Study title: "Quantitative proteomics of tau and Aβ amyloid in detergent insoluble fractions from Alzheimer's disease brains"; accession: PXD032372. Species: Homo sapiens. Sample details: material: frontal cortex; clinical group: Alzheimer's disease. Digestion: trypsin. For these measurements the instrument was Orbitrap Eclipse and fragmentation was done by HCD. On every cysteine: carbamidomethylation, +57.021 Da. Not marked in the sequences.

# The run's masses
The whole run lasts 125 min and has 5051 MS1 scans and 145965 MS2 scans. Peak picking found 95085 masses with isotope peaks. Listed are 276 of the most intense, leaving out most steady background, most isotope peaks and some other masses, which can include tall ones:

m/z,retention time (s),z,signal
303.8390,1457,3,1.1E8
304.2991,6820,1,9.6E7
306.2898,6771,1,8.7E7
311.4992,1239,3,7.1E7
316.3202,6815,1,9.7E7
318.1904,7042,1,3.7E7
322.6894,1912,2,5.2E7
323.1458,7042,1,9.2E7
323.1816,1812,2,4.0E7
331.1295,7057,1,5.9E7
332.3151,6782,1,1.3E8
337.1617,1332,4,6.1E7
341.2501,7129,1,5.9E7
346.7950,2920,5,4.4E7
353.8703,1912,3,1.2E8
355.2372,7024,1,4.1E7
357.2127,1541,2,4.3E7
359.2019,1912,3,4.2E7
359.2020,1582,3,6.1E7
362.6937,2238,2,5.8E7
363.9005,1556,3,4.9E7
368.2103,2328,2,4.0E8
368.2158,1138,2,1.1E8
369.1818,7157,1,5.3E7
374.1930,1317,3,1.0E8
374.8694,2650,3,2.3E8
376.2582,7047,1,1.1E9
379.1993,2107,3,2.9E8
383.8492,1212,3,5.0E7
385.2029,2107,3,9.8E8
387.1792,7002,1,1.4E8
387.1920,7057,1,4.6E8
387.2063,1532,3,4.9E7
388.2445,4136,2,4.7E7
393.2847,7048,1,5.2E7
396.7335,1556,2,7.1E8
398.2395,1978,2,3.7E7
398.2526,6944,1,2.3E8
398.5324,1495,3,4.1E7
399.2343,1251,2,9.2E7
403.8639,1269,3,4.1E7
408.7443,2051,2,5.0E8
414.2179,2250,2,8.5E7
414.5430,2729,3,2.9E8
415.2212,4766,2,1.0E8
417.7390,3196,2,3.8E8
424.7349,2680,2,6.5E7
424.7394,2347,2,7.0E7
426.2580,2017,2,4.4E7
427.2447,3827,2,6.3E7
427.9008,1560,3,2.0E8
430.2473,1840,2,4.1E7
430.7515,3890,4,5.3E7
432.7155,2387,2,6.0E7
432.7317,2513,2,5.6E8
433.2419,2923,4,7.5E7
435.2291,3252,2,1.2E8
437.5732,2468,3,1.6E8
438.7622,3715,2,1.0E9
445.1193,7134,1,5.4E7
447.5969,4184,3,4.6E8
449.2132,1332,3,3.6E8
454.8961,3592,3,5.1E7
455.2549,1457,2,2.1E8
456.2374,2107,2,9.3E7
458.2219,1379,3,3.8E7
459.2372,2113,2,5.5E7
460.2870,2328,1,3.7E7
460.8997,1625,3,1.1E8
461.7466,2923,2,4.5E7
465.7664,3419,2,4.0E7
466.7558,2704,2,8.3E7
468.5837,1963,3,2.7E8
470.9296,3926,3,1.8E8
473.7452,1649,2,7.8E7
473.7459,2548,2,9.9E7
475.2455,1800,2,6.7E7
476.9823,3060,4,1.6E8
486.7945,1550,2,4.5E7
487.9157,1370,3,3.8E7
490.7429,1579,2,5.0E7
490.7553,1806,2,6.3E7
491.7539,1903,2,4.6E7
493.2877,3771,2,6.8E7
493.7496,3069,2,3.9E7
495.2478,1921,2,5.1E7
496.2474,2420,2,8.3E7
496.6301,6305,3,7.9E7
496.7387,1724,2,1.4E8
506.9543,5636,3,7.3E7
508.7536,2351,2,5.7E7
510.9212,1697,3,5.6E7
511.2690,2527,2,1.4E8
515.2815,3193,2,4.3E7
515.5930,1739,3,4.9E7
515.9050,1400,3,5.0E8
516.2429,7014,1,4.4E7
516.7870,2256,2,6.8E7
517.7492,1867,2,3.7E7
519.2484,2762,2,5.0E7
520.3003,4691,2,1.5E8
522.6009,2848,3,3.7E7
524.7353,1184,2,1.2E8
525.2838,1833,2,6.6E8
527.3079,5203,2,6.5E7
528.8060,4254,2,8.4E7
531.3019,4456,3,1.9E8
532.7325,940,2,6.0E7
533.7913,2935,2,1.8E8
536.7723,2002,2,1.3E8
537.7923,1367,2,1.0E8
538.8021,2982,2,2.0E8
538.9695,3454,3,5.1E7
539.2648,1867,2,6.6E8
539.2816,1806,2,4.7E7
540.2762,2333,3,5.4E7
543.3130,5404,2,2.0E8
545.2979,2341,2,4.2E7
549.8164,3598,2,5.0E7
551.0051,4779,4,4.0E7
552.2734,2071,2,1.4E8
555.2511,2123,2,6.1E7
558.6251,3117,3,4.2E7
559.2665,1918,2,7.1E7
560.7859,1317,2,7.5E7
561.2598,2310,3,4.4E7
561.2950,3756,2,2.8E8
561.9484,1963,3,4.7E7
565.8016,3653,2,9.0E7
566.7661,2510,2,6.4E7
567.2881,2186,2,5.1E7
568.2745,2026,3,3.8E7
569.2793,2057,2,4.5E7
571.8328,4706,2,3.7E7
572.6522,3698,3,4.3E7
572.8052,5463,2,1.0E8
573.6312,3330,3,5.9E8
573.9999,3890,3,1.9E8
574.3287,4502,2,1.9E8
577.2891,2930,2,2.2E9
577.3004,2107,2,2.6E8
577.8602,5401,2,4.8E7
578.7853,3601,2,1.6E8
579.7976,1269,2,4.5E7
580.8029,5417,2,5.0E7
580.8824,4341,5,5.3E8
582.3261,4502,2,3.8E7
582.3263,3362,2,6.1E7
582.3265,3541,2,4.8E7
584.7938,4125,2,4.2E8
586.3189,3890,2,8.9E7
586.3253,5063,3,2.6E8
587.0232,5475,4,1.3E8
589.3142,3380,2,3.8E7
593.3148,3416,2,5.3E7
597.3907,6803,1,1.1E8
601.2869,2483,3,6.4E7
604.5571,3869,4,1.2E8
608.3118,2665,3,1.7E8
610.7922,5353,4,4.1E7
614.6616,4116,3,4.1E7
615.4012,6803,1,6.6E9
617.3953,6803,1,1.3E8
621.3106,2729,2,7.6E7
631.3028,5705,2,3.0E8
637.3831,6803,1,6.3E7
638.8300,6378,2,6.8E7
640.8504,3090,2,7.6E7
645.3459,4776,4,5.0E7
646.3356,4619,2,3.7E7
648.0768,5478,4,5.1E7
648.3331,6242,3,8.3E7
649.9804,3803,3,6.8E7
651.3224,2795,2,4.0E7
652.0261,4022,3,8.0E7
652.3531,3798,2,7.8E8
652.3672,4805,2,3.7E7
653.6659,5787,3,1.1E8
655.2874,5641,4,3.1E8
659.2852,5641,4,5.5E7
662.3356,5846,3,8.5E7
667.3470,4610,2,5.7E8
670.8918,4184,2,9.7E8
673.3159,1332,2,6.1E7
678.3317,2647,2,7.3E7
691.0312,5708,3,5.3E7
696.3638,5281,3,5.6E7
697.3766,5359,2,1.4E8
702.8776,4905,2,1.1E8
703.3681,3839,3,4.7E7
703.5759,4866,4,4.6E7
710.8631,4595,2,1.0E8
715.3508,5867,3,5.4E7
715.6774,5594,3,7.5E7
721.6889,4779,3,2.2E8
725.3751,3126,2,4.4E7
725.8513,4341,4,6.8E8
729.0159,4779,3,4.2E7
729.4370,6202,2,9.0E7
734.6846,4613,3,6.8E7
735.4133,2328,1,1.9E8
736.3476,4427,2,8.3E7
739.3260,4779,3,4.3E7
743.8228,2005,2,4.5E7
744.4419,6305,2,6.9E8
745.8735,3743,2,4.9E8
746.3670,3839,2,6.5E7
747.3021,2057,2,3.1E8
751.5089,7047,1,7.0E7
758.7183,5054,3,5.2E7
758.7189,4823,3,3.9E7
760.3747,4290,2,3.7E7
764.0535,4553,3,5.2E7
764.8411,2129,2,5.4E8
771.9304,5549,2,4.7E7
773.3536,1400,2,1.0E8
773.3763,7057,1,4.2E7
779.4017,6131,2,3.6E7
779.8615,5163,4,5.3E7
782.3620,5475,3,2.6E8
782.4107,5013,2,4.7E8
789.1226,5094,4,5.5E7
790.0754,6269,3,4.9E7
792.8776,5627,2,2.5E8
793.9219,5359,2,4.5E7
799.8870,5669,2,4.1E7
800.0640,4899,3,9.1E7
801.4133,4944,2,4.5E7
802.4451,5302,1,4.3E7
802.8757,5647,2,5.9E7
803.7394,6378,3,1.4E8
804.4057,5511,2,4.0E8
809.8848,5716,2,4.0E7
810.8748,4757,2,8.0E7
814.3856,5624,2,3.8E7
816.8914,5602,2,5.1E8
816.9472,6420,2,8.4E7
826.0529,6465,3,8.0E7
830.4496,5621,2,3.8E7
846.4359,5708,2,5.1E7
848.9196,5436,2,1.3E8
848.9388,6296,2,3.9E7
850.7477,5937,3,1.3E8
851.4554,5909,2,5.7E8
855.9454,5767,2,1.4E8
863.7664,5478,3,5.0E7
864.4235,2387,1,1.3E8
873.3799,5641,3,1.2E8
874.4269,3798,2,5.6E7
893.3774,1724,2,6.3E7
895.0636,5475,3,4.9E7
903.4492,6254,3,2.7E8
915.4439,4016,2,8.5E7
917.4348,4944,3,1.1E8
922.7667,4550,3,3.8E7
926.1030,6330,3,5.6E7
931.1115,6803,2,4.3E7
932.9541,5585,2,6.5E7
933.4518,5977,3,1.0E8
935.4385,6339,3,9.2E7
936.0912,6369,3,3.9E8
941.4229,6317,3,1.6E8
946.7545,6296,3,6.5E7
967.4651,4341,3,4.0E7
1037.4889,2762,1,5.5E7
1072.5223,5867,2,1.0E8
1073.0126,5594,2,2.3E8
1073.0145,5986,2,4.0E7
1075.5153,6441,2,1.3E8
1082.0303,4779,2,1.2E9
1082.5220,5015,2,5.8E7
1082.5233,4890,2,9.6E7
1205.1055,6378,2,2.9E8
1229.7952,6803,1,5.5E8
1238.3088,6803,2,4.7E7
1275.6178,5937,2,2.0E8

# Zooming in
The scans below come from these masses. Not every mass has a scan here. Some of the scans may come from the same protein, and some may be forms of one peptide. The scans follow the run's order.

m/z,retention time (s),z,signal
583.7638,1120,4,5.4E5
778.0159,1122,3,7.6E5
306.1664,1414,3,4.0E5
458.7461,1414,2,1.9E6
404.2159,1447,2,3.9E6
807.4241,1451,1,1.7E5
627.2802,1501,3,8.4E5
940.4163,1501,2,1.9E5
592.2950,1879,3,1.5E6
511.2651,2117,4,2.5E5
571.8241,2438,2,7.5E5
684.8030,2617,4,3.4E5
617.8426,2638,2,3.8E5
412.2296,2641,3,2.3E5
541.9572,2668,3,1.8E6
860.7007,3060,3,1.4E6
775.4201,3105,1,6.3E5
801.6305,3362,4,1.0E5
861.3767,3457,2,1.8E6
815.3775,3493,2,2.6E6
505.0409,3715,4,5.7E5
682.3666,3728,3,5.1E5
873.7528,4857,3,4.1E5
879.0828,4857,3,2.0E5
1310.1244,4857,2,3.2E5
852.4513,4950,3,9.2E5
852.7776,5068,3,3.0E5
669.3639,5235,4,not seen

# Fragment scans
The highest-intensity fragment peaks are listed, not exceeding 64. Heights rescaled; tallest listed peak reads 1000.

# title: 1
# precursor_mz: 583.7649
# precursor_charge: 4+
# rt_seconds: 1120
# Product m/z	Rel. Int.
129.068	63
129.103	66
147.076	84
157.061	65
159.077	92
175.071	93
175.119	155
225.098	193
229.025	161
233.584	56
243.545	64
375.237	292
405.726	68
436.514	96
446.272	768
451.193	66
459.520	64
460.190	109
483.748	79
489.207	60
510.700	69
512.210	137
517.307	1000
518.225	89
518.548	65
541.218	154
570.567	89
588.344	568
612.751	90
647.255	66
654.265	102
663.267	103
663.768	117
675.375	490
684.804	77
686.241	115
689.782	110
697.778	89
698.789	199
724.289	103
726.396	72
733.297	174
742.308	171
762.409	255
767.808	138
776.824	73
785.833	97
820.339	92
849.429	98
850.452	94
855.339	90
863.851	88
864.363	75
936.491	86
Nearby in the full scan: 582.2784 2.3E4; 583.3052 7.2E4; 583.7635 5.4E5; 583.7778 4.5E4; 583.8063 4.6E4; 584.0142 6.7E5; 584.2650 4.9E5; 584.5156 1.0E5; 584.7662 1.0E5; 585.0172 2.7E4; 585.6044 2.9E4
Interpreted peaks: {"y1 +R": 175.119, "y3 +TV": 375.237, "y4 +A": 446.272, "y5 +A": 517.307, "y6 +A": 588.344, "y7 +S": 675.375, "y8 +S": 762.409, "y9 +S": 849.429, "y10 +S": 936.491, "b2 +HS": 225.098, "b7": 686.241, "b9^2 +SK": 451.193, "b12^2 +HDA": 612.751, "b13^2 +T": 663.267, "b14^2 +A": 698.789, "b15^2 +S": 742.308, "b16^2 +S": 785.833, "b5-18^2": 233.584, "b10-18^2": 510.700, "b13-18^2": 654.265, "b14-18^2": 689.782, "b15-18^2": 733.297, "b16-18^2": 776.824, "b17-18^2": 820.339, "b18-18^2": 863.851, "internal-SS-28": 147.076, "internal-SS-18": 157.061, "internal-AS": 159.077, "internal-SS": 175.071, "b13^2 M+1": 663.768}
Match: HSDSGSDSKHDATASSSSAAATVR (0.99)
Protein: Protein bassoon (BSN, Q9UPA5)

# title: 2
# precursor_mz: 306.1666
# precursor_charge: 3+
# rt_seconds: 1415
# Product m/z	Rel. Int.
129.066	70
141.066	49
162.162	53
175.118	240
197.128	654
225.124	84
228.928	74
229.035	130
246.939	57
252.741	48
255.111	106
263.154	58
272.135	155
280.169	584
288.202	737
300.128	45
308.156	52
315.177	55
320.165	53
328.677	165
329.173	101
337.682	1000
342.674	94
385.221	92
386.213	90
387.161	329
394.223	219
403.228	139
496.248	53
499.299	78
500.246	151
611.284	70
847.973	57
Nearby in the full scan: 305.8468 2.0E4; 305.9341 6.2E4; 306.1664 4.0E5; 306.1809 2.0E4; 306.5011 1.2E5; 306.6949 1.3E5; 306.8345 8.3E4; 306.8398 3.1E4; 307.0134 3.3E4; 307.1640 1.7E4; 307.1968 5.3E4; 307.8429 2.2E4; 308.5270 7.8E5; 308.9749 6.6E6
Interpreted peaks: {"y1 +R": 175.118, "y2 +L": 288.202, "y3 +D": 403.228, "y4^2 +R": 280.169, "y5^2 +D": 337.682, "y6^2 +L": 394.223, "y6^3": 263.154, "y3-18": 385.221, "y5-18^2": 328.677, "b2-18": 225.124, "b4-18": 496.248, "internal-DR": 272.135, "internal-DRD": 387.161, "internal-LDRD": 500.246}
Match: ELDRDLR (0.99)
Protein: Protein bassoon (BSN, Q9UPA5)

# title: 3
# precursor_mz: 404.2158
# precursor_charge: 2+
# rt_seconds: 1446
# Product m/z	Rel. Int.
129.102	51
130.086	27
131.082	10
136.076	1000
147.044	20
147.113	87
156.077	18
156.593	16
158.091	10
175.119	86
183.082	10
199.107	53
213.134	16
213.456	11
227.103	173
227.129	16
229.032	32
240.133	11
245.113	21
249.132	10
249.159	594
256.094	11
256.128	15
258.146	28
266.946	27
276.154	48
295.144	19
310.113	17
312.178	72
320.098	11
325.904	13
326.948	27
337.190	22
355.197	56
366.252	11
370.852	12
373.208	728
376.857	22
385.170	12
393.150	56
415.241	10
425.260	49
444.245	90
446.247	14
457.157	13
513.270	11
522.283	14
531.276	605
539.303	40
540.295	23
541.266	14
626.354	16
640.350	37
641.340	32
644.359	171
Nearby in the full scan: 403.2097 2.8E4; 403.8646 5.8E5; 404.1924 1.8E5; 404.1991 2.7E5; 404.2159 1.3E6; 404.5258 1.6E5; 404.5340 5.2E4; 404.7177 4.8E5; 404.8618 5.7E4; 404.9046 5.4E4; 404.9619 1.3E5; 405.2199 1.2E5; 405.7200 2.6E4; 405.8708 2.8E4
Interpreted peaks: {"y1 +K": 147.113, "y2 +E": 276.154, "y3 +P": 373.208, "y4 +A": 444.245, "y5 +S": 531.276, "y6 +I": 644.359, "y1-18": 129.102, "y1-17": 130.086, "y2-18": 258.146, "y3-18": 355.197, "y5-18": 513.270, "y6-18": 626.354, "a2": 249.159, "internal-PE-28": 199.107, "internal-PE": 227.103, "internal-SAP": 256.128, "internal-SAPE": 385.170, "Imm-Y": 136.076}
Match: YISAPEK (0.99)
Protein: Protein bassoon (BSN, Q9UPA5)

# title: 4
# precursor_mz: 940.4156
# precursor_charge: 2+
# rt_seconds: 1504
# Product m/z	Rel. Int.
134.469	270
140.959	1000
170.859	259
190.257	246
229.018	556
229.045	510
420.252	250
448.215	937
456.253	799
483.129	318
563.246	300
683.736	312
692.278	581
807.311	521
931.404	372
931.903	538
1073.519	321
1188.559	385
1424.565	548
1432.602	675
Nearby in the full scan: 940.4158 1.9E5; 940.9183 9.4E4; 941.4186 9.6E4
Interpreted peaks: {"y4": 448.215, "y5 +D": 563.246, "y6 +E": 692.278, "y7 +D": 807.311, "y13": 1424.565, "b4": 456.253, "b10": 1073.519, "b11 +D": 1188.559, "b13 +ED": 1432.602, "precursor-18^2": 931.404, "precursor-17^2": 931.903}
Match: RIADSSVQTDDEDGESR (0.90)
Protein: Protein bassoon (BSN, Q9UPA5)

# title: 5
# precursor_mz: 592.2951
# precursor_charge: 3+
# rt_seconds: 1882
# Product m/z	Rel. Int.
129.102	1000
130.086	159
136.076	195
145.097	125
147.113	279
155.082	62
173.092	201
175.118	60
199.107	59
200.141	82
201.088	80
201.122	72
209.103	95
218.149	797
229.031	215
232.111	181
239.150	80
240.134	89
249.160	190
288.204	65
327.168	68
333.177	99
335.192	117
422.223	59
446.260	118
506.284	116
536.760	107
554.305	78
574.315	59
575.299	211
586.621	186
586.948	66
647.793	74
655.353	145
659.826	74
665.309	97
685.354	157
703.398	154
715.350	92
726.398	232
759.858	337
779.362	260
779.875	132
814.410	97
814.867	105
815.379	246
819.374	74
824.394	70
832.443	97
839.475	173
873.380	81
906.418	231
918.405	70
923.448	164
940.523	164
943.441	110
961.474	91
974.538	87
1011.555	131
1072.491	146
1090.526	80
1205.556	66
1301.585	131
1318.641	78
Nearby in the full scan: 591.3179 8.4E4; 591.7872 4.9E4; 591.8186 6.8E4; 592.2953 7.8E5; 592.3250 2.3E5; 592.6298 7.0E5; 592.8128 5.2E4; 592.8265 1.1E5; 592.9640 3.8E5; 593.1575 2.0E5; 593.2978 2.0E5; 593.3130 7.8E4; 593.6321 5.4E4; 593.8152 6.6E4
Interpreted peaks: {"y1 +K": 147.113, "y2 +A": 218.149, "y3 +D": 333.177, "y4 +I": 446.260, "y5 +E": 575.299, "y6 +K": 703.398, "y7 +E": 832.443, "y8 +E": 961.474, "y9 +E": 1090.526, "y10 +D": 1205.556, "y11 +L": 1318.641, "y11^2": 659.826, "y13^2 +AE": 759.858, "b6": 685.354, "b7 +E": 814.410, "b8 +E": 943.441, "b9 +E": 1072.491, "b11^2 +KE": 665.309, "b13^2 +ID": 779.362, "y1-18": 129.102, "y1-17": 130.086, "y2-18": 200.141, "y2-17": 201.122, "y9-18^2": 536.760, "y11-17": 1301.585, "y12-18^2": 715.350, "y14-17^2": 815.379, "b2-18": 239.150, "b2-17": 240.134, "precursor-17^3": 586.621, "internal-AE-28": 173.092, "internal-AE": 201.088}
Match: KQAELDEEEKEIDAK (0.99)
Protein: Protein bassoon (BSN, Q9UPA5) (or a close relative)

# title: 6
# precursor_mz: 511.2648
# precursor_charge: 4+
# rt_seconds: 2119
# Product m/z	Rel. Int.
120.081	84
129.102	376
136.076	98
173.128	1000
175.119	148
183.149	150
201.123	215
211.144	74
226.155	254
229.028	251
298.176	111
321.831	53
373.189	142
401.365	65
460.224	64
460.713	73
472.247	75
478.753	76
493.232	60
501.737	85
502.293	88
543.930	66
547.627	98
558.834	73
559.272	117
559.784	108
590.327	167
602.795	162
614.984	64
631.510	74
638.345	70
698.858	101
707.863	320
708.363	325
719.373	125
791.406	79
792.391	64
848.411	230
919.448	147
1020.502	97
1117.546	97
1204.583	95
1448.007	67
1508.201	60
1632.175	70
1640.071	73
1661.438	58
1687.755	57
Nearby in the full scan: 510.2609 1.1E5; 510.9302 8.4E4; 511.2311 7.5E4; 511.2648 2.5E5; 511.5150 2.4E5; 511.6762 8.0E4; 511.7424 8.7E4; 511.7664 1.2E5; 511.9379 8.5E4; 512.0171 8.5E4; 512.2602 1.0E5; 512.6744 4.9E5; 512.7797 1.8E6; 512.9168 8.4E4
Interpreted peaks: {"y1 +R": 175.119, "y5": 590.327, "y6 +E": 719.373, "y7 +E": 848.411, "y8 +A": 919.448, "y8^2": 460.224, "y9 +T": 1020.502, "y10 +P": 1117.546, "y10^2": 559.272, "y10^3": 373.189, "y11 +S": 1204.583, "y11^2": 602.795, "y13^2 +PL": 707.863, "y13^3": 472.247, "b2 +SL": 201.123, "y13-18^2": 698.858, "b7-17": 708.363, "a2": 173.128, "internal-PL-28": 183.149, "internal-PL": 211.144, "internal-PK": 226.155, "internal-PLS": 298.176}
Match: SLSDPKPLSPTAEESAKER (0.99)
Protein: Protein bassoon (BSN, Q9UPA5)

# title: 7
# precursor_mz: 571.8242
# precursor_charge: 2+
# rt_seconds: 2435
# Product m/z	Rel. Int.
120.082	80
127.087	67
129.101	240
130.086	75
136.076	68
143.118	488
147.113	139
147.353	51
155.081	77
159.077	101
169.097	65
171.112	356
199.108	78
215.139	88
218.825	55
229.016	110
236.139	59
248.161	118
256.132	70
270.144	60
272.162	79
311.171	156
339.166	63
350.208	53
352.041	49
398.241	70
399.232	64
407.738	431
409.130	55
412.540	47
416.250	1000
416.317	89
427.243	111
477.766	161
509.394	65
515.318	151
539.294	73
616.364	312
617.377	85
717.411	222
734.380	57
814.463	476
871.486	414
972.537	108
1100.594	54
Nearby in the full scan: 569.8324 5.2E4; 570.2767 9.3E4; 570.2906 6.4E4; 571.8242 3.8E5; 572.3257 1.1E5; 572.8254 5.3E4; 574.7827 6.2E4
Interpreted peaks: {"y1 +K": 147.113, "y2 +T": 248.161, "y4 +PA": 416.250, "y5 +V": 515.318, "y6 +T": 616.364, "y7 +T": 717.411, "y8 +P": 814.463, "y8^2": 407.738, "y9 +G": 871.486, "y10 +T": 972.537, "b2 +GL": 171.112, "b3 +T": 272.162, "y1-18": 129.101, "y1-17": 130.086, "y4-18": 398.241, "y7-18^2": 350.208, "y9-18^2": 427.243, "y10-18^2": 477.766, "b4-18": 311.171, "a2": 143.118, "internal-GP-28": 127.087, "internal-GP": 155.081, "internal-TG": 159.077, "internal-PA": 169.097, "internal-PT": 199.108, "internal-LT": 215.139, "internal-PAT": 270.144}
Match: GLTGPTTVPATK (0.99)
Protein: Protein bassoon (BSN, Q9UPA5)

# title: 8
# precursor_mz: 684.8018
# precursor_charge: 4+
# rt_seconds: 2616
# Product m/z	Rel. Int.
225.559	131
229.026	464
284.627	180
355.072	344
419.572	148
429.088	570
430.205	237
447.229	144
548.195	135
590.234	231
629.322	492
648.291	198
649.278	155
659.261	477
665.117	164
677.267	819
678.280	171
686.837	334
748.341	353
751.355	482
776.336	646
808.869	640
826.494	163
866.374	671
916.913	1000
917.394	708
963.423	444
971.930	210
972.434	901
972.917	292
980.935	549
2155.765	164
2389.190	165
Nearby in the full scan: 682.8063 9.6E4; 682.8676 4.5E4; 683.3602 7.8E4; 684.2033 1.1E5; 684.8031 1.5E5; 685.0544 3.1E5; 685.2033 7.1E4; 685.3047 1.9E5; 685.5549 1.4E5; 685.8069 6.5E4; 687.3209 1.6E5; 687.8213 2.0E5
Interpreted peaks: {"y10^2": 629.322, "y11^2 +D": 686.837, "y12^2 +E": 751.355, "y13^2 +D": 808.869, "y14^2 +D": 866.374, "y15^2 +T": 916.913, "y16^2 +Q": 980.935, "b4": 430.205, "b5 +C": 590.234, "b6 +S": 677.267, "b7 +V": 776.336, "y16-18^2": 971.930, "b6-18": 659.261, "a7": 748.341}
Match: RSADCSVQTDDEDSAEWEQPVRR (0.90)
Protein: Protein bassoon (BSN, Q9UPA5)

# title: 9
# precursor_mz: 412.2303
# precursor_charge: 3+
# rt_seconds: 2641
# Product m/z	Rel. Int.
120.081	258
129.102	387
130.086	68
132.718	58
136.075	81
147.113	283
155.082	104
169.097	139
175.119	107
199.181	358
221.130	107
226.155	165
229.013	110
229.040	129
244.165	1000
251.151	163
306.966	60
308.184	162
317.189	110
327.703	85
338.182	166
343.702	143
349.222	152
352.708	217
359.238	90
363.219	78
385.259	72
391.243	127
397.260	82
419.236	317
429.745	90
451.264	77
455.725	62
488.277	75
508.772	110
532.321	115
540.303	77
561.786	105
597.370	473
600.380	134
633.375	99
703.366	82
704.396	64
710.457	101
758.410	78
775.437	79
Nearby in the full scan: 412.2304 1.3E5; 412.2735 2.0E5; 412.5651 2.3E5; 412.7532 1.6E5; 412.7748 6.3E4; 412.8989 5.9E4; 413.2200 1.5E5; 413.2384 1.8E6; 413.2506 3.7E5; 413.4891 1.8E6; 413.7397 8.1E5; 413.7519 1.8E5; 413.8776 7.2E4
Interpreted peaks: {"y1 +K": 147.113, "y2 +P": 244.165, "y7": 703.366, "b2 +PA": 169.097, "b4 +IH": 419.236, "b5 +I": 532.321, "b6 +T": 633.375, "b6^2": 317.189, "b7 +A": 704.396, "b7^2": 352.708, "b8 +A": 775.437, "y1-18": 129.102, "y1-17": 130.086, "y2-18": 226.155, "b6-18^2": 308.184, "b7-18^2": 343.702, "b9-18^2": 429.745, "a4": 391.243, "internal-IH": 251.151}
Match: PAIHITAATDPK (0.99)
Protein: Protein bassoon (BSN, Q9UPA5)

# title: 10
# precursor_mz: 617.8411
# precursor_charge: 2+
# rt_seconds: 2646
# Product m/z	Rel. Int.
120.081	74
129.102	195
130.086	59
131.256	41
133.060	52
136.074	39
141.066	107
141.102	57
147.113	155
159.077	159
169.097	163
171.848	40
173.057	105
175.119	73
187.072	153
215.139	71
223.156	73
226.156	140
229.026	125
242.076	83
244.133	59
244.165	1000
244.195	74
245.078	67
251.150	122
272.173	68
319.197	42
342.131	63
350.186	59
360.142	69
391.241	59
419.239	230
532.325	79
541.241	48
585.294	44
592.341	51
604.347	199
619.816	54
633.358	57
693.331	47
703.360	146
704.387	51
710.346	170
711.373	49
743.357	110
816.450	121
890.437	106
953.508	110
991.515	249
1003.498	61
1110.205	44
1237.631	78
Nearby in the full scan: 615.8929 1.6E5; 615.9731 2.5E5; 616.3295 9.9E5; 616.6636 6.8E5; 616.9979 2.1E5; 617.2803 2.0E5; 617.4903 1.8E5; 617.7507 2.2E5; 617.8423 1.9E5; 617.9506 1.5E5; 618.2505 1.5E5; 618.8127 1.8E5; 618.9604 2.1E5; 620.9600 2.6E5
Same neutral mass as scan 9, at another charge and at about the same time. Shared peaks include that scan's b2, b4, b5, y1, y2 and y7.
Interpreted peaks: {"y1 +K": 147.113, "y2 +P": 244.165, "y7": 703.360, "y8 +I": 816.450, "y9 +H": 953.508, "b2 +PA": 169.097, "b4 +IH": 419.239, "b5 +I": 532.325, "b10": 991.515, "y1-18": 129.102, "y1-17": 130.086, "y2-18": 226.156, "y6-17": 585.294, "a2": 141.102, "internal-IT": 215.139, "internal-IH-28": 223.156, "internal-IH": 251.150}
Match: PAIHITAATDPK (0.99)
Protein: Protein bassoon (BSN, Q9UPA5)

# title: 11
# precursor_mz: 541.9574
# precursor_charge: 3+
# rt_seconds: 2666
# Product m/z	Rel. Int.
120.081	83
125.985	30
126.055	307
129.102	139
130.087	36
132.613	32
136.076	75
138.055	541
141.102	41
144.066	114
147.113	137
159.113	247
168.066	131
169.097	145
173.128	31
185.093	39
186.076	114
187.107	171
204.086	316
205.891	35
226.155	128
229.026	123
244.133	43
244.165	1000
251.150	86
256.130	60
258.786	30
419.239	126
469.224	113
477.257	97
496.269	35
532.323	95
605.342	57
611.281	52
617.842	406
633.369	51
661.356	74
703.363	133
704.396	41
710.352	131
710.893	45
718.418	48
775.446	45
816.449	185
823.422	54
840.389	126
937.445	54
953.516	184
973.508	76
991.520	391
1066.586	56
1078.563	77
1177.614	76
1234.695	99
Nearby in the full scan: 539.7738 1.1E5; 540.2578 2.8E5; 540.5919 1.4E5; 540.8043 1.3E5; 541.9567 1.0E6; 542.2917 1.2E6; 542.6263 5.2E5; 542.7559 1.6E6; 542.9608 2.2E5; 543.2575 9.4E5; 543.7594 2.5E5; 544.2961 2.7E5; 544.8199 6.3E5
Interpreted peaks: {"y1 +K": 147.113, "y2 +P": 244.165, "y7": 703.363, "y8 +I": 816.449, "y9 +H": 953.516, "y9^2": 477.257, "y10 +I": 1066.586, "y12 +PA": 1234.695, "y12^2": 617.842, "y13^2 +S": 661.356, "b2 +VS": 187.107, "b6": 605.342, "b7 +I": 718.418, "b12": 1177.614, "y1-18": 129.102, "y1-17": 130.087, "y2-18": 226.155, "b2-18": 169.097, "a2": 159.113, "HexNAc fragment oxonium": 138.055, "HexNAc fragment oxonium": 144.066, "HexNAc-2H2O oxonium": 168.066, "HexNAc-H2O oxonium": 186.076, "HexNAc oxonium": 204.086, "Y0^2": 710.893, "internal-SP": 185.093, "internal-IH": 251.150, "internal-SPA": 256.130, "internal-PAIH": 419.239, "internal-PAIHI": 532.323, "internal-PAIHIT": 633.369}
Match: VSPAIHITAATDPK, carrying O-linked sugar of composition HexNAc1 (+203.079 Da) at an undetermined site (0.90)
Protein: Protein bassoon (BSN, Q9UPA5)

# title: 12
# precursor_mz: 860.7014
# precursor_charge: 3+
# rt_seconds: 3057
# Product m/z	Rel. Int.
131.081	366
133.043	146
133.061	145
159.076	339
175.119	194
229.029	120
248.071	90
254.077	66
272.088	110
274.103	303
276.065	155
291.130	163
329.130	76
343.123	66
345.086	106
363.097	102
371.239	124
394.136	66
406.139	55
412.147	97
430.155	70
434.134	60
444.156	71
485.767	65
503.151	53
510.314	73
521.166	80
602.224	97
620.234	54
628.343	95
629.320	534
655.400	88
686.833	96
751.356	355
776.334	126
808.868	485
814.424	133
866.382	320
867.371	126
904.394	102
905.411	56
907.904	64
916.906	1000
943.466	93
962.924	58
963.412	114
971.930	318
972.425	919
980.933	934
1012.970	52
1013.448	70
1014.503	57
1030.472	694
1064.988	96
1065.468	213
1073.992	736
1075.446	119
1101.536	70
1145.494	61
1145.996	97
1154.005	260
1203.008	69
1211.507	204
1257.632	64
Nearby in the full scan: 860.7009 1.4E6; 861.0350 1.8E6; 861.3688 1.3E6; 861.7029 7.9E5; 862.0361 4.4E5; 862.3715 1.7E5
Against scan 8, this peptide measures about 156.10 Da lighter. Recurring here: that scan's y10^2, y11^2, y12^2, y13^2, y14^2, y15^2 and y16^2. Moved by the same mass: that scan's b4 to 274.103 (b3 here), b5 to 434.134 (b4 here), b6 to 521.166 (b5 here), b7 to 620.234 (b6 here).
Interpreted peaks: {"y1 +R": 175.119, "y5": 655.400, "y7^2 +WE": 485.767, "y10 +SAE": 1257.632, "y10^2": 629.320, "y11^2 +D": 686.833, "y12^2 +E": 751.356, "y13^2 +D": 808.868, "y14^2 +D": 866.382, "y15^2 +T": 916.906, "y16^2 +Q": 980.933, "y17^2 +V": 1030.472, "y18^2 +S": 1073.992, "y19^2 +C": 1154.005, "y20^2 +D": 1211.507, "b2 +SA": 159.076, "b3 +D": 274.103, "b4 +C": 434.134, "b5 +S": 521.166, "b6 +V": 620.234, "y4-17": 510.314, "y15-18^2": 907.904, "y16-18^2": 971.930, "y16-17^2": 972.425, "y18-18^2": 1064.988, "y18-17^2": 1065.468, "y19-17^2": 1145.494, "y20-17^2": 1203.008, "b5-18": 503.151, "b6-18": 602.224, "a2": 131.081, "a4": 406.139, "internal-CS": 248.071, "internal-DC": 276.065, "internal-DCS-18": 345.086, "internal-DCS": 363.097, "Imm-C(cam)": 133.043, "y19-17^2 M+1": 1145.996}
Match: SADCSVQTDDEDSAEWEQPVRR (0.99)
Protein: Protein bassoon (BSN, Q9UPA5)

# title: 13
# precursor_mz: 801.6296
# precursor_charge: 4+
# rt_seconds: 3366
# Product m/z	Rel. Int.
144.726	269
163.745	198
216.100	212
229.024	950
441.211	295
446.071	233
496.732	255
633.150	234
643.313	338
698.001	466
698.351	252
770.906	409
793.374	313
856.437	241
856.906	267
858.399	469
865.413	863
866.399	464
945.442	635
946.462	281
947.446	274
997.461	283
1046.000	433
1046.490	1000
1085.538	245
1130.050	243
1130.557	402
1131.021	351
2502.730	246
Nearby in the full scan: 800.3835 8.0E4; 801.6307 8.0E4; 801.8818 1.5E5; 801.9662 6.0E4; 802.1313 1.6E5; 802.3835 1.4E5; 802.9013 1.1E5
Interpreted peaks: {"y15^2": 865.413, "y17^2 +TY": 997.461, "y18^2 +P": 1046.000, "y20^2 +PA": 1130.050, "b7": 643.313, "b9 +SQ": 858.399, "b10 +S": 945.442, "y15-17^2": 856.906, "a3": 216.100, "y20^2 M+1": 1130.557}
Match: AGDRGSVSQSPAPTYPSDSHYTSLEQNVPR (0.60)
Protein: Protein bassoon (BSN, Q9UPA5), if the peptide is right

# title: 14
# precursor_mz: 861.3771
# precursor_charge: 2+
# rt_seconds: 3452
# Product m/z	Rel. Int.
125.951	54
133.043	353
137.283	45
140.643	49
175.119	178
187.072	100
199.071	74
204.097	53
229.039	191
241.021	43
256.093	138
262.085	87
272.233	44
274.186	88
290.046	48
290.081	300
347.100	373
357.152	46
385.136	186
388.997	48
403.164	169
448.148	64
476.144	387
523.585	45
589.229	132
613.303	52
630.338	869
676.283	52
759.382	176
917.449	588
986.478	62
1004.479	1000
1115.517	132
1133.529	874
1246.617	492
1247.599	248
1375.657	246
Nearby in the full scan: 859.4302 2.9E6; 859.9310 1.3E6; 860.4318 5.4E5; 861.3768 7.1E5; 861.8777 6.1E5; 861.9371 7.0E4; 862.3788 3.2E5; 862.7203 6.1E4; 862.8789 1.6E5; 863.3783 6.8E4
Interpreted peaks: {"y1 +R": 175.119, "y2 +V": 274.186, "y5 +PCV": 630.338, "y6 +E": 759.382, "y8 +GT": 917.449, "y9 +S": 1004.479, "y10 +E": 1133.529, "y11 +L": 1246.617, "y12 +E": 1375.657, "b2 +DA": 187.072, "b3 +C": 347.100, "b4 +E": 476.144, "b5 +L": 589.229, "y5-17": 613.303, "y9-18": 986.478, "y10-18": 1115.517, "a4": 448.148, "internal-CE-28": 262.085, "internal-CE": 290.081, "internal-CEL": 403.164, "Imm-C(cam)": 133.043}
Match: DACELESGTEPCVVR (0.99)
Protein: Protein bassoon (BSN, Q9UPA5)

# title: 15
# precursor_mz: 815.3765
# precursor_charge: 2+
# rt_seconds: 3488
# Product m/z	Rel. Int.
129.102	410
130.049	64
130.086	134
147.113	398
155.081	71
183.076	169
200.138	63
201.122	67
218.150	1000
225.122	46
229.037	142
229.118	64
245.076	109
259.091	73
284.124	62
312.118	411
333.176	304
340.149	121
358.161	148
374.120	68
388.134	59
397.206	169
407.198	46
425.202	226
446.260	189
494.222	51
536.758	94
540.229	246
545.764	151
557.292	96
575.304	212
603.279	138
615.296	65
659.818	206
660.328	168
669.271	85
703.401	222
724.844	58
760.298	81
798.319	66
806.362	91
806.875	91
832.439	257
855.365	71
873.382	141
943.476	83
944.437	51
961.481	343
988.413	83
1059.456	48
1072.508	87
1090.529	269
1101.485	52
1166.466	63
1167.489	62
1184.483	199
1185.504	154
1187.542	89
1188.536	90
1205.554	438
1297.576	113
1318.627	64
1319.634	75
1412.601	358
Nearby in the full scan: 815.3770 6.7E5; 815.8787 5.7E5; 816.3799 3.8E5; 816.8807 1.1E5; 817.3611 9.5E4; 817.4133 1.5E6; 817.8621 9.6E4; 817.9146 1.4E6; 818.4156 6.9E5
Relative to scan 5, the neutral mass is about 145.13 Da lighter. The peaks in common include that scan's y5, y6, y7, y8, y9, y10, y11 and y11^2. Shifted by that mass: that scan's b6 to 540.229 (b5 here), b7 to 669.271 (b6 here), b8 to 798.319 (b7 here).
Interpreted peaks: {"y1 +K": 147.113, "y2 +A": 218.150, "y3 +D": 333.176, "y4 +I": 446.260, "y5 +E": 575.304, "y6 +K": 703.401, "y7 +E": 832.439, "y8 +E": 961.481, "y9 +E": 1090.529, "y9^2": 545.764, "y10 +D": 1205.554, "y10^2": 603.279, "y11 +L": 1318.627, "y11^2": 659.818, "b2 +[Gln->pyro-Glu]-QA": 183.076, "b3 +E": 312.118, "b4 +L": 425.202, "b5 +D": 540.229, "b6 +E": 669.271, "b7 +E": 798.319, "b10 +EKE": 1184.483, "b11 +I": 1297.576, "b12 +D": 1412.601, "y1-18": 129.102, "y1-17": 130.086, "y2-18": 200.138, "y2-17": 201.122, "y5-18": 557.292, "y8-18": 943.476, "y9-18": 1072.508, "y9-18^2": 536.758, "y10-18": 1187.542, "a2": 155.081, "a3": 284.124, "a4": 397.206, "internal-LD": 229.118, "internal-DE": 245.076, "internal-EE": 259.091, "internal-ELD-18": 340.149, "internal-ELD": 358.161, "internal-DEE": 374.120, "internal-EEE": 388.134, "y10-18 M+1": 1188.536, "y11 M+1": 1319.634}
Match: [Gln->pyro-Glu]-QAELDEEEKEIDAK (0.99)
Protein: Protein bassoon (BSN, Q9UPA5) (or a close relative)

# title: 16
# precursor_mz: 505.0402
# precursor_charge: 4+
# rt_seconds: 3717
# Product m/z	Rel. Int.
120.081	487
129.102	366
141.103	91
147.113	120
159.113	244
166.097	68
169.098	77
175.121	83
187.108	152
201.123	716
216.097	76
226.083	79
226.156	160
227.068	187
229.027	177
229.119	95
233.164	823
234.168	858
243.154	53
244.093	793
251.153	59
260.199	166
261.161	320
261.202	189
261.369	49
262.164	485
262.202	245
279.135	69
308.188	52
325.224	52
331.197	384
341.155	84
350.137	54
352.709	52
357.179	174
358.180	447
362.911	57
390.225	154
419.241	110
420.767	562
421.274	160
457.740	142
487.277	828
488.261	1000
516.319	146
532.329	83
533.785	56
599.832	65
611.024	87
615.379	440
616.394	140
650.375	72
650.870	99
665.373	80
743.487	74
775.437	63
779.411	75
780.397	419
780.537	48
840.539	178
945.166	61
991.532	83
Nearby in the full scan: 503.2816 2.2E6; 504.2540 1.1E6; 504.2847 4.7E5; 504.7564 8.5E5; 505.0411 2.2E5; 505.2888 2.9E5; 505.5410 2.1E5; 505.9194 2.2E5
Interpreted peaks: {"y1 +R": 175.121, "y4 +EIV": 516.319, "y5 +V": 615.379, "y6 +K": 743.487, "y7 +P": 840.539, "y7^2": 420.767, "y11^2": 599.832, "y12^2 +T": 650.375, "y14^2 +HI": 775.437, "y17^3 +PAI": 611.024, "b2 +VS": 187.108, "b2-18": 169.098, "a2": 159.113}
Match: VSPAIHITAATDPKVEIVR (0.99)
Protein: Protein bassoon (BSN, Q9UPA5)

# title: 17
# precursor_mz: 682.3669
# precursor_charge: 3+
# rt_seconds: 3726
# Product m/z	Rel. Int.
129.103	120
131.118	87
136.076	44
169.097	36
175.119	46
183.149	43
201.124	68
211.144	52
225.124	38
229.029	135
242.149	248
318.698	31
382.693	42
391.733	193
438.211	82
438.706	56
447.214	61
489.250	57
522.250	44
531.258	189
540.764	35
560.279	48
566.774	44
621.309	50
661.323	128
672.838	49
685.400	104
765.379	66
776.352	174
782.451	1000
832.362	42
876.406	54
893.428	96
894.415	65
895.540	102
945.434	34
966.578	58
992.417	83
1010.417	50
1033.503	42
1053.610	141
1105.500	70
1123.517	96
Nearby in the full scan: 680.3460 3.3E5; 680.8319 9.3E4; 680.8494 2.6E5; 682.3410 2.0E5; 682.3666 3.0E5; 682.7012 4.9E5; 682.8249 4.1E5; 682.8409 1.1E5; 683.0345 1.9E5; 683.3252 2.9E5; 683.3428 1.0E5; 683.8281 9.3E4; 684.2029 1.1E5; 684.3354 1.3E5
Interpreted peaks: {"y1 +R": 175.119, "y6": 685.400, "y7 +P": 782.451, "y7^2": 391.733, "y8 +L": 895.540, "y9 +A": 966.578, "y10 +S": 1053.610, "b6": 621.309, "b8 +GS": 765.379, "b9 +Q": 893.428, "b9^2": 447.214, "b9-17": 876.406, "b9-18^2": 438.211, "b9-17^2": 438.706, "b11-18^2": 531.258, "b12-18^2": 566.774, "internal-LP-28": 183.149, "internal-SL": 201.124, "internal-LP": 211.144}
Match: QHQGGLGSQVSALPPNSLVR (0.90)
Protein: Protein bassoon (BSN, Q9UPA5)

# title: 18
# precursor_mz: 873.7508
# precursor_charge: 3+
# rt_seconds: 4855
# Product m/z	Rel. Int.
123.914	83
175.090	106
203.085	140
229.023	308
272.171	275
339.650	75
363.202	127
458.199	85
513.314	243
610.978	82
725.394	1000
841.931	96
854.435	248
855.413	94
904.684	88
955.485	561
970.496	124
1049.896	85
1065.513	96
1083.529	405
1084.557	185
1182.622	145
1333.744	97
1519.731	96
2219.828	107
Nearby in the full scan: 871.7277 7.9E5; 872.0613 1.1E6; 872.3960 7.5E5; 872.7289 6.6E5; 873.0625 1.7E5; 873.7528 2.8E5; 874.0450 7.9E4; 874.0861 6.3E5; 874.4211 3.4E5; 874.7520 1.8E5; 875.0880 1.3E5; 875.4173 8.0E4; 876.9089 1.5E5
Interpreted peaks: {"y2 +PR": 272.171, "y4 +QL": 513.314, "y6 +PD": 725.394, "y6^2": 363.202, "y7 +E": 854.435, "y8 +T": 955.485, "y9 +Q": 1083.529, "y10 +V": 1182.622, "b2 +AM": 203.085, "b10-18": 970.496, "a2": 175.090}
Match: AMSSVGIQTISDCSVQTEPDQLPR (0.90)
Protein: Protein bassoon (BSN, Q9UPA5)

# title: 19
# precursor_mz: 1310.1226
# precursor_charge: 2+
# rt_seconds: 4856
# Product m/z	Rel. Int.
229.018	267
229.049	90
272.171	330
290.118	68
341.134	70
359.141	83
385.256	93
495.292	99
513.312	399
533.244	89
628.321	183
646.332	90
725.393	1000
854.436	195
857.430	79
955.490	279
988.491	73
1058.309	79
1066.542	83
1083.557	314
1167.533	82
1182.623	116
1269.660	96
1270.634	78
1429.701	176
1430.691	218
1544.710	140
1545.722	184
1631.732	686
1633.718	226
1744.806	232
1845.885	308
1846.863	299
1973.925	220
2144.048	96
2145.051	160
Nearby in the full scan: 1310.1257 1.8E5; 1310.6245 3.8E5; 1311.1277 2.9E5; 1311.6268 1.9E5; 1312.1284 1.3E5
The same neutral mass as scan 18, in a different charge state and at about the same time. The peaks in common include scan 18's y2, y4, y6, y7, y8 and y10.
Interpreted peaks: {"y2 +PR": 272.171, "y3 +L": 385.256, "y4 +Q": 513.312, "y6 +PD": 725.393, "y7 +E": 854.436, "y8 +T": 955.490, "y9 +Q": 1083.557, "y10 +V": 1182.623, "y11 +S": 1269.660, "y12 +C": 1429.701, "y13 +D": 1544.710, "y14 +S": 1631.732, "y15 +I": 1744.806, "y16 +T": 1845.885, "y17 +Q": 1973.925, "y19 +GI": 2144.048, "b3 +AMS": 290.118, "b6 +SVG": 533.244, "b7 +I": 646.332, "y9-17": 1066.542, "b4-18": 359.141, "b7-18": 628.321, "b9-18": 857.430, "y13 M+1": 1545.722, "y19 M+1": 2145.051}
Match: AMSSVGIQTISDCSVQTEPDQLPR (0.99)
Protein: Protein bassoon (BSN, Q9UPA5)

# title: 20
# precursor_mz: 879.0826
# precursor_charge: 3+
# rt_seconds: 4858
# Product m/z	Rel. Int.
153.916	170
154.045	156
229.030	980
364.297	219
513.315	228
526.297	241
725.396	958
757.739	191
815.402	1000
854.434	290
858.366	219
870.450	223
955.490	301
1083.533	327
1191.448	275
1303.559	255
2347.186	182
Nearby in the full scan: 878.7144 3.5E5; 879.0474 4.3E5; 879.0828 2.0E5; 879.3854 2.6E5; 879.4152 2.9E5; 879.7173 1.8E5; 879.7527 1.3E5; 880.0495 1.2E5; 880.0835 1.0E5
Relative to scan 19, the neutral mass is about 16.00 Da heavier. Shared peaks include scan 19's y4, y6, y7, y8 and y9.
Interpreted peaks: {"y4": 513.315, "y6 +PD": 725.396, "y7 +E": 854.434, "y8 +T": 955.490, "y9 +Q": 1083.533}
Match: AM[Oxidation]SSVGIQTISDCSVQTEPDQLPR (0.60)
Protein: Protein bassoon (BSN, Q9UPA5), if the peptide is right

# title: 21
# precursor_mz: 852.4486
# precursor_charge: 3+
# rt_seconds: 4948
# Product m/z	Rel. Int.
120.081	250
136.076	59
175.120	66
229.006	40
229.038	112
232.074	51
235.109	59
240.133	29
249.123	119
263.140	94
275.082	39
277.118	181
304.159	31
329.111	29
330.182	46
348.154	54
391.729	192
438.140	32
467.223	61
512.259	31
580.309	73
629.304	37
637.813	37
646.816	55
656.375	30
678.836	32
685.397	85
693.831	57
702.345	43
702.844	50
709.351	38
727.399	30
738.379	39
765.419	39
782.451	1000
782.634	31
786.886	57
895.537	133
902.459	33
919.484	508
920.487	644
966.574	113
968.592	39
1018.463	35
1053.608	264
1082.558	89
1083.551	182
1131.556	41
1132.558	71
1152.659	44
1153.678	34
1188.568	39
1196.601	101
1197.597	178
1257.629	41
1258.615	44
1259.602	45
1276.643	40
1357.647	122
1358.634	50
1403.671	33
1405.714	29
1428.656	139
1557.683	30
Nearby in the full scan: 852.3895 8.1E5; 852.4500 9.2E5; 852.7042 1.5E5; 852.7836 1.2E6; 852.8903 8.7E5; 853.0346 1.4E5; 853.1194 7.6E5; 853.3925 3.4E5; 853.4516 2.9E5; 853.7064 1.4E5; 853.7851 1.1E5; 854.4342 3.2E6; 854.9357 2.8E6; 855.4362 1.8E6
Against scan 17, the neutral mass is about 510.25 Da heavier. Shared peaks include that scan's y1, y6, y7, y7^2, y8, y9 and y10. Moved by the same mass, divided by the ion's charge: that scan's b6 to 1131.556 (b10 here), b9 to 1403.671 (b13 here), b9^2 to 702.345 (b13^2 here).
Interpreted peaks: {"y1 +R": 175.120, "y6": 685.397, "y7 +P": 782.451, "y7^2": 391.729, "y8 +L": 895.537, "y9 +A": 966.574, "y10 +S": 1053.608, "y11 +V": 1152.659, "b2 +FS": 235.109, "b9": 1018.463, "b10 +L": 1131.556, "b11 +G": 1188.568, "b13 +SQ": 1403.671, "b13^2": 702.345, "y7-17": 765.419, "b3-18": 330.182, "b12-18^2": 629.304, "b13-17^2": 693.831, "b15-17^2": 786.886, "b22-18^2": 1132.558, "Imm-F": 120.081, "Imm-Y": 136.076, "b13^2 M+1": 702.844}
Match: FSLYQHQGGLGSQVSALPPNSLVR (0.90)
Protein: Protein bassoon (BSN, Q9UPA5)
Probable co-eluting peptide: FEACNYPLELYER, charge 2, m/z 852.39; its peaks: b2 277.118, y2 304.159, b3 348.154, y3 467.223, y4 580.309, y5 709.351, y7 919.484, y8 1082.558, y9 1196.601

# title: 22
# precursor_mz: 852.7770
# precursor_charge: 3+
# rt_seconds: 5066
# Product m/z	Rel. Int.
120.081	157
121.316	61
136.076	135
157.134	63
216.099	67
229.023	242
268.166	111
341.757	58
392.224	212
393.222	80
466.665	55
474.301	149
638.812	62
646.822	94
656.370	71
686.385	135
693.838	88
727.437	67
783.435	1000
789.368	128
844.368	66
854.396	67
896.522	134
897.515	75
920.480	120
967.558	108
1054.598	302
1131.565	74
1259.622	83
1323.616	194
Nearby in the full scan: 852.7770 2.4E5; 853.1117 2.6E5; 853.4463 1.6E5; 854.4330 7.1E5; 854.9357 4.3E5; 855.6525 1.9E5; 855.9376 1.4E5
Relative to scan 21, this peptide measures about 0.99 Da heavier. Shared peaks include scan 21's b10. Moved by the same mass, divided by the ion's charge: scan 21's y6 to 686.385, y7 to 783.435, y7^2 to 392.224, y8 to 896.522, y9 to 967.558.
Interpreted peaks: {"y4": 474.301, "y6 +PN[Deamidated]": 686.385, "y7 +P": 783.435, "y7^2": 392.224, "y8 +L": 896.522, "y9 +A": 967.558, "y10 +S": 1054.598, "b10": 1131.565, "b13-17^2": 693.838, "internal-SQ": 216.099, "Imm-F": 120.081, "Imm-Y": 136.076}
Match: FSLYQHQGGLGSQVSALPPN[Deamidated]SLVR (0.90)
Protein: Protein bassoon (BSN, Q9UPA5)

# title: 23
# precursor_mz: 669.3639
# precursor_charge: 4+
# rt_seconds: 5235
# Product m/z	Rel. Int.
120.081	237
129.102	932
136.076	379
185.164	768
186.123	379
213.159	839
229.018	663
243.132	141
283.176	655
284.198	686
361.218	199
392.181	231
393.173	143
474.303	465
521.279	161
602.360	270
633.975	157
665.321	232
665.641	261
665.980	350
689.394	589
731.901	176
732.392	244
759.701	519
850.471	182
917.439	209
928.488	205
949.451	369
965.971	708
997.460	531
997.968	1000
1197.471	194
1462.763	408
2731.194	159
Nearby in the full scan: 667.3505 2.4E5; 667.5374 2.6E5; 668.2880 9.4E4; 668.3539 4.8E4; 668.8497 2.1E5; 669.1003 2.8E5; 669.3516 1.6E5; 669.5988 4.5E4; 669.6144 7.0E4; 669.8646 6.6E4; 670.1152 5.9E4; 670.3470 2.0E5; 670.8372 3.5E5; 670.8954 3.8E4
Interpreted peaks: {"y3 +VSR": 361.218, "y4 +L": 474.303, "y5 +Q": 602.360, "y6 +S": 689.394, "b8": 850.471, "b13": 1462.763, "Imm-Y": 136.076}
Match: KPDPLEIGYQAHLPPESLSQLVSR (0.90)
Protein: Protein bassoon (BSN, Q9UPA5)

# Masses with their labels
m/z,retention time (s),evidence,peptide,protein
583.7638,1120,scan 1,HSDSGSDSKHDATASSSSAAATVR,BSN
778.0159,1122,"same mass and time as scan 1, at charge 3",HSDSGSDSKHDATASSSSAAATVR,BSN
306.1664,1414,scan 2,ELDRDLR,BSN
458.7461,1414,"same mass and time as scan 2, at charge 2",ELDRDLR,BSN
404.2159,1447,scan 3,YISAPEK,BSN
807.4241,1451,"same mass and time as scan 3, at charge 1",YISAPEK,BSN
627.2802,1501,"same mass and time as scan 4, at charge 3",RIADSSVQTDDEDGESR,BSN
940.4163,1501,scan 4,RIADSSVQTDDEDGESR,BSN
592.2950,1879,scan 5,KQAELDEEEKEIDAK,BSN (or a close relative)
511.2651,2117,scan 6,SLSDPKPLSPTAEESAKER,BSN
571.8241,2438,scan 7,GLTGPTTVPATK,BSN
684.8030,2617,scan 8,RSADCSVQTDDEDSAEWEQPVRR,BSN
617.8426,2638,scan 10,PAIHITAATDPK,BSN
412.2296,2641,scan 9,PAIHITAATDPK,BSN
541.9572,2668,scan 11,VSPAIHITAATDPK + O-linked sugar of composition HexNAc1 (+203.079 Da) (site open),BSN
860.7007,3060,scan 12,SADCSVQTDDEDSAEWEQPVRR,BSN
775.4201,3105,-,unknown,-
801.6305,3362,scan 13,AGDRGSVSQSPAPTYPSDSHYTSLEQNVPR (uncertain),"BSN, if the peptide is right"
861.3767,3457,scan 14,DACELESGTEPCVVR,BSN
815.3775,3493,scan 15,[Gln->pyro-Glu]-QAELDEEEKEIDAK,BSN (or a close relative)
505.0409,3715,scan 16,VSPAIHITAATDPKVEIVR,BSN
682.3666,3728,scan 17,QHQGGLGSQVSALPPNSLVR,BSN
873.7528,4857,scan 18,AMSSVGIQTISDCSVQTEPDQLPR,BSN
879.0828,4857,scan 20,AM[Oxidation]SSVGIQTISDCSVQTEPDQLPR (uncertain),"BSN, if the peptide is right"
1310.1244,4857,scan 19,AMSSVGIQTISDCSVQTEPDQLPR,BSN
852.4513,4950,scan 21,FSLYQHQGGLGSQVSALPPNSLVR,BSN
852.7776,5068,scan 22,FSLYQHQGGLGSQVSALPPN[Deamidated]SLVR,BSN
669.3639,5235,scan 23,KPDPLEIGYQAHLPPESLSQLVSR,BSN

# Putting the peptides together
- Scans 1, 2, 3, 4, 5, 6, 7, 8, 9, 10, 11, 12, 14, 15, 16, 17, 18, 19, 21, 22 and 23: 18 peptides of Protein bassoon (BSN, Q9UPA5). These scans cover residues 2564-2595, 2606-2628, 2636-2709, 2762-2785, 2849-2891, 2926-2937, 2943-2949 and 2961-2975 of its 3926 residues. 2 of the peptides could also come from a close relative. Scans 13 and 20 may belong here too.